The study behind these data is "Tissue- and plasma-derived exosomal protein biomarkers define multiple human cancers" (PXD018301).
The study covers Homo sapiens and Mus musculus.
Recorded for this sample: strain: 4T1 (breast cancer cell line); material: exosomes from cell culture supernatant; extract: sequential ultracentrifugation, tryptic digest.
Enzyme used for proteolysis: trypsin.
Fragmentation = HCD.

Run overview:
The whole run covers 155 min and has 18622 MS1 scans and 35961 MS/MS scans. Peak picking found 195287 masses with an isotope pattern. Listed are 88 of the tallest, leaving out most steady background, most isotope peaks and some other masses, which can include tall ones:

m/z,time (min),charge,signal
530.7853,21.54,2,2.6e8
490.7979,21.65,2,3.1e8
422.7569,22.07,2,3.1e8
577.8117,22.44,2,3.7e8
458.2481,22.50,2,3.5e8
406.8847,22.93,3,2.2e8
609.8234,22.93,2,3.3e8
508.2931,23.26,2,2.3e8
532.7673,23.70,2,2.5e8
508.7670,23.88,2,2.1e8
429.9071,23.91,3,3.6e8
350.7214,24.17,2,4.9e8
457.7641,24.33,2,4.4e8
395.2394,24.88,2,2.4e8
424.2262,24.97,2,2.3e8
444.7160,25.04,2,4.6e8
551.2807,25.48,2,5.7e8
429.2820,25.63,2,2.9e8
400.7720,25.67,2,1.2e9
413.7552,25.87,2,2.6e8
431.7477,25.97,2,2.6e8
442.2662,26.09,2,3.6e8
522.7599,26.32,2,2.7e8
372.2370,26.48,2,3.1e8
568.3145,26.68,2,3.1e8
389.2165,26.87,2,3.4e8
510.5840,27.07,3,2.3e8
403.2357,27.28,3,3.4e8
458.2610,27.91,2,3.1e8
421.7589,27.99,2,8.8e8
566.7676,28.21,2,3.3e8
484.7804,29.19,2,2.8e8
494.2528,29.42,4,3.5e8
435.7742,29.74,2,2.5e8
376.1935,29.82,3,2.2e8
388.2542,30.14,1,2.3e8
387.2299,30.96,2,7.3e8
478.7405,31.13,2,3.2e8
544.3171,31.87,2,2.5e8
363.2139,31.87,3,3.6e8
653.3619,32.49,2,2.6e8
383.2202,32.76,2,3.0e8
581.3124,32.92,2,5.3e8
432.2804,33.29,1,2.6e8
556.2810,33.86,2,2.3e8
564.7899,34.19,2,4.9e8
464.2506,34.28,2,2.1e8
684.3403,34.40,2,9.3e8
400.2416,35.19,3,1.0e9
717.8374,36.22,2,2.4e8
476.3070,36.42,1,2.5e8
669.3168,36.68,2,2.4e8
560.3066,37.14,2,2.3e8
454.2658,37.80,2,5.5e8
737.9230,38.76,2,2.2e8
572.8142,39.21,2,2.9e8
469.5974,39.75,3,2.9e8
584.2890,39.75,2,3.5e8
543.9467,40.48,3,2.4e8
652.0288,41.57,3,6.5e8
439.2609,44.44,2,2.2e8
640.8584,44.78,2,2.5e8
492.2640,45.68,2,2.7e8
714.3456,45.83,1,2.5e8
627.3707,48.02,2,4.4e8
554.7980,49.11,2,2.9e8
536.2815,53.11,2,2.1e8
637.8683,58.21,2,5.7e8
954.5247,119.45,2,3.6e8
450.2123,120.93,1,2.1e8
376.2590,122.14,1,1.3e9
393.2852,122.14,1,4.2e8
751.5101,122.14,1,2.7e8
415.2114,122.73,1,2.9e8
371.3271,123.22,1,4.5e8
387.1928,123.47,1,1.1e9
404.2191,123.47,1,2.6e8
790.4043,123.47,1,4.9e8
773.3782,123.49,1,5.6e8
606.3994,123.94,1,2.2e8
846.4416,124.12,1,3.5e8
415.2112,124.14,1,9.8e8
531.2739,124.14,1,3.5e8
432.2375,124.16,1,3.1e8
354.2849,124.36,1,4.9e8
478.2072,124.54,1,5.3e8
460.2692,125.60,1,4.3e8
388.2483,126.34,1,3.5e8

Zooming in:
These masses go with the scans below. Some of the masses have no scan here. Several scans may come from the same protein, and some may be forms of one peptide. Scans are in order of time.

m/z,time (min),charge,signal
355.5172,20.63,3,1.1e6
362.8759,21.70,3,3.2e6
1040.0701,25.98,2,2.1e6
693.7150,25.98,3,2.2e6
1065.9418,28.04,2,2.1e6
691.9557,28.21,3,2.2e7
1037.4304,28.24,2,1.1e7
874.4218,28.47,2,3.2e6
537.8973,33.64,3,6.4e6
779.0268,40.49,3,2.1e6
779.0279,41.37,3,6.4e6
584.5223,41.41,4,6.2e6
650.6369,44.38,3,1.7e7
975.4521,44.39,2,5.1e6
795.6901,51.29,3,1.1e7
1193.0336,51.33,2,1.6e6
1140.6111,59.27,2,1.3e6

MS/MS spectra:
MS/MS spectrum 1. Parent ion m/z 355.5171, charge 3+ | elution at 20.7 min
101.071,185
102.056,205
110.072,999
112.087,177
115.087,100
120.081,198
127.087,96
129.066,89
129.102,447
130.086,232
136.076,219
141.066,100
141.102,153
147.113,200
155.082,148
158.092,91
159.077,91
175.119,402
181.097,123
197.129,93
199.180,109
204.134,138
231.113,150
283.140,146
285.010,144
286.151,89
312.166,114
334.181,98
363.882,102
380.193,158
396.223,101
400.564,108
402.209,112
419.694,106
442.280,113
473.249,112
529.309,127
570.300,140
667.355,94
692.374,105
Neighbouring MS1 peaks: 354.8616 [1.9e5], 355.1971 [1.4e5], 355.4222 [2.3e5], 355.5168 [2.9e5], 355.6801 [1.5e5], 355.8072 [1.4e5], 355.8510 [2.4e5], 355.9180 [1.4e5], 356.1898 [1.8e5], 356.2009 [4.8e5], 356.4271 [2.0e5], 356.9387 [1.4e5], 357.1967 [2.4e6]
Candidate: VGDTYERPK
Est. probability: 70%
From: Fibronectin (Fn1, P11276), if the peptide is right
Peak assignments: 147.11 (y1); 529.31 (y4); 692.37 (y5); 130.09 (y1-NH3); 129.10 (a2); 102.06 (Imm-E); 112.09 (Imm-R-NH3); 136.08 (Imm-Y)

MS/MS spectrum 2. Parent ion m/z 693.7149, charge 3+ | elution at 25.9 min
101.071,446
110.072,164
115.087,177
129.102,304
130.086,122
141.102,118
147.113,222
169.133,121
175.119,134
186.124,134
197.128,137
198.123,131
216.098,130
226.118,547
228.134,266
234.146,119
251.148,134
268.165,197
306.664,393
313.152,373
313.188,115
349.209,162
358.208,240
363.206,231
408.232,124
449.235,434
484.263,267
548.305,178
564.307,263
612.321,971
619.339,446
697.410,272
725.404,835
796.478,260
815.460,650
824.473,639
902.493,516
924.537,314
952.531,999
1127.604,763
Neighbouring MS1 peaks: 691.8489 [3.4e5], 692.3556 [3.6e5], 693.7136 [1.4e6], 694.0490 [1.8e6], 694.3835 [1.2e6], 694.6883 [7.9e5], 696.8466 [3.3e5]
Candidate: RQAQQIVQPQSPVAVSQSK
Est. probability: 99%
From: Fibronectin (Fn1, P11276)
Peak assignments: 147.11 (y1); 234.15 (y2); 449.24 (y4); 548.31 (y5); 619.34 (y6); 815.46 (y8); 408.23 (y8++); 902.49 (y9); 1127.60 (y11); 564.31 (y11++); 484.26 (b4); 612.32 (b5); 306.66 (b5++); 725.40 (b6); 363.21 (b6++); 824.47 (b7); 952.53 (b8); 129.10 (y1-H2O); 130.09 (y1-NH3); 697.41 (a6); 796.48 (a7); 924.54 (a8); 169.13 (int PV-CO); 197.13 (int PV); 198.12 (int QP-CO); 216.10 (int QS); 226.12 (int QP); 228.13 (int VQ); 268.17 (int PVA); 313.15 (int PQS); 101.07 (Imm-Q)

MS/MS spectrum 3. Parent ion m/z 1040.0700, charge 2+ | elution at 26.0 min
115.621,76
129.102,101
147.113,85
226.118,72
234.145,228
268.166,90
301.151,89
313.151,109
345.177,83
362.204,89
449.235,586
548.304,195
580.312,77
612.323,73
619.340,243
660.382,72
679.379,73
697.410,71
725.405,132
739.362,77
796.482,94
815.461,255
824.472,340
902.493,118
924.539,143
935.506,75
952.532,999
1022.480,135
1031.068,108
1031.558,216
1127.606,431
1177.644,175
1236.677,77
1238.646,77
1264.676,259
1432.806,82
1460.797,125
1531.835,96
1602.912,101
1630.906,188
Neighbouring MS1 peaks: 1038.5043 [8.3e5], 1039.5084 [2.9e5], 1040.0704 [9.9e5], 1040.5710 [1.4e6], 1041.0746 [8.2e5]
The same neutral mass as scan 2, in a different charge state and at about the same time. The peaks in common include that scan's y1, y2, y4, y5, y6, y8, y9 and y11.
Candidate: RQAQQIVQPQSPVAVSQSK
Est. probability: 99%
From: Fibronectin (Fn1, P11276)
Peak assignments: 147.11 (y1); 234.15 (y2); 362.20 (y3); 449.24 (y4); 548.30 (y5); 619.34 (y6); 815.46 (y8); 902.49 (y9); 1127.61 (y11); 612.32 (b5); 725.41 (b6); 824.47 (b7); 952.53 (b8); 1177.64 (b10); 1264.68 (b11); 1460.80 (b13); 1531.84 (b14); 1630.91 (b15); 129.10 (y1-H2O); 345.18 (y3-NH3); 1238.65 (y12-NH3); 935.51 (b8-NH3); 697.41 (a6); 796.48 (a7); 924.54 (a8); 1236.68 (a11); 1432.81 (a13); 1602.91 (a15); 1031.07 (precursor-H2O++); 1031.56 (precursor-NH3++); 226.12 (int QP); 268.17 (int PVA); 313.15 (int PQS); 580.31 (int PQSPVA)

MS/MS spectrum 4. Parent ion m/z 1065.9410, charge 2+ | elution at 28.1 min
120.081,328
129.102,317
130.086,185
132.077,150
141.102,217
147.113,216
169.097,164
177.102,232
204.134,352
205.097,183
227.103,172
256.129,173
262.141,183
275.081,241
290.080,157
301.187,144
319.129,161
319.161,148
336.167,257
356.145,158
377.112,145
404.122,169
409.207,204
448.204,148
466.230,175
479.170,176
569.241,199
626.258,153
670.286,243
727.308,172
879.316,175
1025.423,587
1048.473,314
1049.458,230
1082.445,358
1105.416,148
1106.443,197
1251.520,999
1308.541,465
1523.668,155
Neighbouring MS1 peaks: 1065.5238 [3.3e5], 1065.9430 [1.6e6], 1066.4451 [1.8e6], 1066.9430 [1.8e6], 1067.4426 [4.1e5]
Candidate: GFNC(cam)ESK(cam)PEPEETC(cam)FDK
Est. probability: 55%
Close rivals: GFNC(cam)ESKPE(cam)PEETC(cam)FDK, probability 10%
Localization is not certain.
From: Fibronectin (Fn1, P11276), if the peptide is right
Peak assignments (best match): 147.11 (y1); 262.14 (y2); 409.21 (y3); 569.24 (y4); 670.29 (y5); 1025.42 (y8); 1251.52 (y10); 626.26 (y10++); 1523.67 (y12); 205.10 (b2); 479.17 (b4); 129.10 (y1-H2O); 130.09 (y1-NH3); 177.10 (a2); 227.10 (int PE); 275.08 (int NC(cam)); 290.08 (int C(cam)E); 356.15 (int EPE); 377.11 (int C(cam)ES); 404.12 (int NC(cam)E); 120.08 (Imm-F)

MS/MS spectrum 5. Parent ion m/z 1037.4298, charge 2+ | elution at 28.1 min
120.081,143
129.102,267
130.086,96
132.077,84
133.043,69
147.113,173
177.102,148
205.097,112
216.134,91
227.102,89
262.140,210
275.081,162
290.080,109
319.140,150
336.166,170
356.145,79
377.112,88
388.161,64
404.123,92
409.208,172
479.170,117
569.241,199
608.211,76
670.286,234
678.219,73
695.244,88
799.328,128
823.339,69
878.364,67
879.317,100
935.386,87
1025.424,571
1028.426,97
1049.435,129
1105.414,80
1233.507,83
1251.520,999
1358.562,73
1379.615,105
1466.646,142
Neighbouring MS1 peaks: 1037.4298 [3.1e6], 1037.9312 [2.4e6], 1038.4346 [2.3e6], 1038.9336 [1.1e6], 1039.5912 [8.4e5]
Candidate: GFNC(cam)ESKPEPEETC(cam)FDK
Est. probability: 99%
From: Fibronectin (Fn1, P11276)
Peak assignments: 147.11 (y1); 262.14 (y2); 409.21 (y3); 569.24 (y4); 670.29 (y5); 799.33 (y6); 1025.42 (y8); 1251.52 (y10); 1379.62 (y11); 1466.65 (y12); 878.36 (y14++); 935.39 (y15++); 205.10 (b2); 319.14 (b3); 479.17 (b4); 608.21 (b5); 695.24 (b6); 823.34 (b7); 1049.44 (b9); 129.10 (y1-H2O); 130.09 (y1-NH3); 1233.51 (y10-H2O); 678.22 (b6-NH3); 177.10 (a2); 1028.43 (precursor-H2O++); 216.13 (int SK); 227.10 (int PE); 275.08 (int NC(cam)); 290.08 (int C(cam)E); 356.15 (int EPE); 377.11 (int C(cam)ES); 404.12 (int NC(cam)E); 120.08 (Imm-F); 133.04 (Imm-C(cam))

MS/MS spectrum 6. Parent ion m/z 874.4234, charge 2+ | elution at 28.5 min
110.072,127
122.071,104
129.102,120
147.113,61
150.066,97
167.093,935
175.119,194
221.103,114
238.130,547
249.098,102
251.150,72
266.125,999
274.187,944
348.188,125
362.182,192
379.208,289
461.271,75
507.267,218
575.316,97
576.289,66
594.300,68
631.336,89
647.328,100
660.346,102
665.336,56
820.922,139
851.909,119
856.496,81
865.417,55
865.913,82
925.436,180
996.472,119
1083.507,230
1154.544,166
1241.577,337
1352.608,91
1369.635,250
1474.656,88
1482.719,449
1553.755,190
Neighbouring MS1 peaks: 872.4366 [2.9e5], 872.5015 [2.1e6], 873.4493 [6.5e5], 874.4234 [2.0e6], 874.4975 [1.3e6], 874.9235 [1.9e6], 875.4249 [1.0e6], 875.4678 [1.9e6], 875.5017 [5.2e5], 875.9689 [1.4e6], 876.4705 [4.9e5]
Candidate: (cam)-HALQSASAGSGSFTDVR
Est. probability: 45%
Close rivals: H(cam)ALQSASAGSGSFTDVR, probability 45%
Localization is not certain.
From: Fibronectin (Fn1, P11276)
Peak assignments (best match): 175.12 (y1); 274.19 (y2); 925.44 (y9); 996.47 (y10); 1083.51 (y11); 1154.54 (y12); 1241.58 (y13); 1369.64 (y14); 1482.72 (y15); 1553.76 (y16); 266.13 (b2); 379.21 (b3); 507.27 (b4); 594.30 (b5); 665.34 (b6); 1474.66 (b15); 1352.61 (y14-NH3); 576.29 (b5-H2O); 647.33 (b6-H2O); 167.09 (a1); 238.13 (a2); 865.42 (precursor-H2O++); 865.91 (precursor-NH3++); 110.07 (Imm-H)

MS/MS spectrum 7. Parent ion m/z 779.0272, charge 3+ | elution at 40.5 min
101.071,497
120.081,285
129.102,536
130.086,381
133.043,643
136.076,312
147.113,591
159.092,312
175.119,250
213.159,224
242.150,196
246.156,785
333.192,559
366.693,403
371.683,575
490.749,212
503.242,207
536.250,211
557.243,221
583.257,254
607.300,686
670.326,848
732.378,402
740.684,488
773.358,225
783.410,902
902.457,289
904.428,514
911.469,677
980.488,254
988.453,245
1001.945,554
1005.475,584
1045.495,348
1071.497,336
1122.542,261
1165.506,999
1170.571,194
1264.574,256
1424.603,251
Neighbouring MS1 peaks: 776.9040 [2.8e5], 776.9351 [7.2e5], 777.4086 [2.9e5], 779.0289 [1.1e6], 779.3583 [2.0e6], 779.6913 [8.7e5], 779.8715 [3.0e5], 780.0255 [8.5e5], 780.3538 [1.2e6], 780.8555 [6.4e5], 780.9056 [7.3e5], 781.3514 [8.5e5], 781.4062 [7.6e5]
Candidate: DNRGNLLQC(cam)VC(cam)TGN(deam)GRGEWK
Est. probability: 99%
From: Fibronectin (Fn1, P11276)
Peak assignments: 147.11 (y1); 333.19 (y2); 732.38 (y6); 366.69 (y6++); 904.43 (y8); 1005.48 (y9); 503.24 (y9++); 1165.51 (y10); 583.26 (y10++); 1264.57 (y11); 1424.60 (y12); 740.68 (y19+++); 557.24 (b5); 670.33 (b6); 783.41 (b7); 911.47 (b8); 1071.50 (b9); 536.25 (b9++); 1170.57 (b10); 1001.95 (b18++); 129.10 (y1-H2O); 130.09 (y1-NH3); 988.45 (y9-NH3); 773.36 (precursor-NH3+++); 242.15 (int LQ); 101.07 (Imm-Q); 133.04 (Imm-C(cam)); 159.09 (Imm-W)

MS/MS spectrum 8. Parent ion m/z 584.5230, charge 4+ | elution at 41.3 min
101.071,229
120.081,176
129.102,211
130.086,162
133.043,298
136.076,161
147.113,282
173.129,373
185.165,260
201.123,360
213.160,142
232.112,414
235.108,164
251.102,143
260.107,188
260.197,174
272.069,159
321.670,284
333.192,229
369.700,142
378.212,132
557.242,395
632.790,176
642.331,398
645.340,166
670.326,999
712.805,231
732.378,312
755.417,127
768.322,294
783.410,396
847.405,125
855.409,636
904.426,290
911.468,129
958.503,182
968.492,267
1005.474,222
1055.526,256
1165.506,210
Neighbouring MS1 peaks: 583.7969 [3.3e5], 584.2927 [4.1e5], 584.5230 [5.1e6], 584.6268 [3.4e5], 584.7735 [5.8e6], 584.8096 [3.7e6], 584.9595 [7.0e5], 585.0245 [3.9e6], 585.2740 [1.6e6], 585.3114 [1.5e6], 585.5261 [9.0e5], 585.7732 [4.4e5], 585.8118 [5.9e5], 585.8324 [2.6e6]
The same neutral mass as scan 7, in a different charge state. Shared peaks include scan 7's b7, b8, y1, y2, y6, y8, y9 and y10.
Candidate: DNRGNLLQC(cam)VC(cam)TGN(deam)GRGEWK
Est. probability: 98%
From: Fibronectin (Fn1, P11276)
Peak assignments: 147.11 (y1); 333.19 (y2); 732.38 (y6); 847.41 (y7); 904.43 (y8); 1005.47 (y9); 1165.51 (y10); 632.79 (y11++); 712.81 (y12++); 557.24 (b5); 670.33 (b6); 783.41 (b7); 911.47 (b8); 129.10 (y1-H2O); 130.09 (y1-NH3); 768.32 (y13-NH3++); 642.33 (a6); 755.42 (a7); 232.11 (int C(cam)V-CO); 260.11 (int C(cam)V); 101.07 (Imm-Q); 133.04 (Imm-C(cam))

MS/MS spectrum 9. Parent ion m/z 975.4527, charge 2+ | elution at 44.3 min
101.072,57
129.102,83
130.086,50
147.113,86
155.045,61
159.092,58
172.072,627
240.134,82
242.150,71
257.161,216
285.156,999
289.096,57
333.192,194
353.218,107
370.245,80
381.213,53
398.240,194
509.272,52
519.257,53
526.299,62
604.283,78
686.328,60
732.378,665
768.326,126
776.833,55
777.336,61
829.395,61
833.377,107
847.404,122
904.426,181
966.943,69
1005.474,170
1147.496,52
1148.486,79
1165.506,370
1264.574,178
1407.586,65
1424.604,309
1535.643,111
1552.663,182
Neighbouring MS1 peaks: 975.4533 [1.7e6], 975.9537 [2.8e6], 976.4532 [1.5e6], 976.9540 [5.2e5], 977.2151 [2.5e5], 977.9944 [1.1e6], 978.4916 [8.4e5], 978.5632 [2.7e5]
Compared with scan 7, the neutral mass is about 385.17 Da lighter. The peaks in common include that scan's y1, y2, y6, y8, y9, y10, y11 and y12. Moved by the same mass: scan 7's b5 to 172.07 (b2 here), b6 to 285.16 (b3 here), b7 to 398.24 (b4 here), b8 to 526.30 (b5 here), b9 to 686.33 (b6 here).
Candidate: GNLLQC(cam)VC(cam)TGN(deam)GRGEWK
Est. probability: 99%
From: Fibronectin (Fn1, P11276)
Peak assignments: 147.11 (y1); 333.19 (y2); 519.26 (y4); 732.38 (y6); 847.40 (y7); 904.43 (y8); 1005.47 (y9); 1165.51 (y10); 1264.57 (y11); 1424.60 (y12); 1552.66 (y13); 776.83 (y13++); 833.38 (y14++); 172.07 (b2); 285.16 (b3); 398.24 (b4); 526.30 (b5); 686.33 (b6); 129.10 (y1-H2O); 130.09 (y1-NH3); 829.40 (y7-H2O); 1147.50 (y10-H2O); 1148.49 (y10-NH3); 1407.59 (y12-NH3); 1535.64 (y13-NH3); 768.33 (y13-NH3++); 155.05 (b2-NH3); 381.21 (b4-NH3); 509.27 (b5-NH3); 257.16 (a3); 370.25 (a4); 966.94 (precursor-NH3++); 242.15 (int LQ); 289.10 (int QC(cam)); 101.07 (Imm-Q); 159.09 (Imm-W); 777.34 (y13++ iso1)

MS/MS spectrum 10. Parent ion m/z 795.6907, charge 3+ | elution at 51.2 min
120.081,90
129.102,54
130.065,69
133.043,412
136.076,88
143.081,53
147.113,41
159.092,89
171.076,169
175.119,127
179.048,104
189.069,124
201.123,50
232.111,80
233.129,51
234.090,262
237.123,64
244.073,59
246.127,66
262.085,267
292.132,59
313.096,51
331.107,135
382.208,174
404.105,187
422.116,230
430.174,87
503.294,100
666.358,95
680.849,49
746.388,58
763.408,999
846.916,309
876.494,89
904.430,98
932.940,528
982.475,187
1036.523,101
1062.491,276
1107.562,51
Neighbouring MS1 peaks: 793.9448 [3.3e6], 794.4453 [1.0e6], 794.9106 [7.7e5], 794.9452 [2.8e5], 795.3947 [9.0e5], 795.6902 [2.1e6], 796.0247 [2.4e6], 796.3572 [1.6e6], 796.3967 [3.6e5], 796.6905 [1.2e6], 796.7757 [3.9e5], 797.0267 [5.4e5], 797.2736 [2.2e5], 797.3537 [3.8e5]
Candidate: C(cam)TC(cam)VGN(deam)GRGEWAC(cam)IPYSQLR
Est. probability: 98%
From: Fibronectin (Fn1, P11276)
Peak assignments: 175.12 (y1); 503.29 (y4); 666.36 (y5); 763.41 (y6); 382.21 (y6++); 876.49 (y7); 1036.52 (y8); 1107.56 (y9); 846.92 (y14++); 904.43 (y15++); 932.94 (y16++); 982.48 (y17++); 1062.49 (y18++); 262.09 (b2); 422.12 (b3); 746.39 (y6-NH3); 244.07 (b2-H2O); 404.11 (b3-H2O); 133.04 (a1); 234.09 (a2); 136.08 (Imm-Y); 159.09 (Imm-W)

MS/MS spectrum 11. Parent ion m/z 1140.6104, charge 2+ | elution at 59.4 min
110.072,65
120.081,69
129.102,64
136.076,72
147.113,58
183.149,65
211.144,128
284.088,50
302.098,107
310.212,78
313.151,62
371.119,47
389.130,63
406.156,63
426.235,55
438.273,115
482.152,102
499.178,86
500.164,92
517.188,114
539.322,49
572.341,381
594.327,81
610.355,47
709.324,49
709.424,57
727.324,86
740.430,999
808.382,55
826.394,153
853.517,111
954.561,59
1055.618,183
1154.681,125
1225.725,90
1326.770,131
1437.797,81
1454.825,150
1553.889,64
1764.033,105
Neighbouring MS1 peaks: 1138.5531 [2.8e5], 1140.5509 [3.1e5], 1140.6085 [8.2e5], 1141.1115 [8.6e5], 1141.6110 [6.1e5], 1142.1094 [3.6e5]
Candidate: N(deam)GESQPLVQTAVTTIPAPTNLK
Est. probability: 98%
From: a variant or close relative of Fibronectin (Fn1, P11276)
Peak assignments: 147.11 (y1); 572.34 (y5); 740.43 (y7); 853.52 (y8); 954.56 (y9); 1055.62 (y10); 1154.68 (y11); 1225.73 (y12); 1326.77 (y13); 1454.83 (y14); 1553.89 (y15); 1764.03 (y17); 302.10 (b3); 389.13 (b4); 517.19 (b5); 727.32 (b7); 826.39 (b8); 129.10 (y1-H2O); 1437.80 (y14-NH3); 284.09 (b3-H2O); 371.12 (b4-H2O); 499.18 (b5-H2O); 500.16 (b5-NH3); 709.32 (b7-H2O); 808.38 (b8-H2O); 183.15 (int PL-CO); 211.14 (int PL); 310.21 (int PLV); 313.15 (int SQP); 426.24 (int SQPL); 438.27 (int QPLV); 539.32 (int PLVQT); 594.33 (int PAPTNL); 610.36 (int PLVQTA)

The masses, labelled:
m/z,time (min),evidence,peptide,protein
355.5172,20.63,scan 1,VGDTYERPK (uncertain),"Fn1, if the peptide is right"
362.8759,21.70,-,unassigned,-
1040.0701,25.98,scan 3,RQAQQIVQPQSPVAVSQSK,Fn1
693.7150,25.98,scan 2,RQAQQIVQPQSPVAVSQSK,Fn1
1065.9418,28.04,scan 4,GFNC(cam)ESK(cam)PEPEETC(cam)FDK (uncertain),"Fn1, if the peptide is right"
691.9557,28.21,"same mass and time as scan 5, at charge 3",GFNC(cam)ESKPEPEETC(cam)FDK,Fn1
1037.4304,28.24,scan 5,GFNC(cam)ESKPEPEETC(cam)FDK,Fn1
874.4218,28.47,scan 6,(cam)-HALQSASAGSGSFTDVR (site uncertain),Fn1
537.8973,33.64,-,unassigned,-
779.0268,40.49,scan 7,DNRGNLLQC(cam)VC(cam)TGN(deam)GRGEWK,Fn1
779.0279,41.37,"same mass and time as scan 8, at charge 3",DNRGNLLQC(cam)VC(cam)TGN(deam)GRGEWK,Fn1
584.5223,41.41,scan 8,DNRGNLLQC(cam)VC(cam)TGN(deam)GRGEWK,Fn1
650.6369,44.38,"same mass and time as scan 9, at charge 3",GNLLQC(cam)VC(cam)TGN(deam)GRGEWK,Fn1
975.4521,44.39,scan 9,GNLLQC(cam)VC(cam)TGN(deam)GRGEWK,Fn1
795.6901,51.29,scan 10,C(cam)TC(cam)VGN(deam)GRGEWAC(cam)IPYSQLR,Fn1
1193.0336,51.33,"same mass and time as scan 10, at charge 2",C(cam)TC(cam)VGN(deam)GRGEWAC(cam)IPYSQLR,Fn1
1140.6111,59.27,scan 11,N(deam)GESQPLVQTAVTTIPAPTNLK,a variant or close relative of Fn1

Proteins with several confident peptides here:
- Scans 2, 3, 5, 6, 7, 8, 9, 10 and 11: 7 peptides of Fibronectin (Fn1, P11276) or of its close relatives. Scans 1 and 4 may belong here too.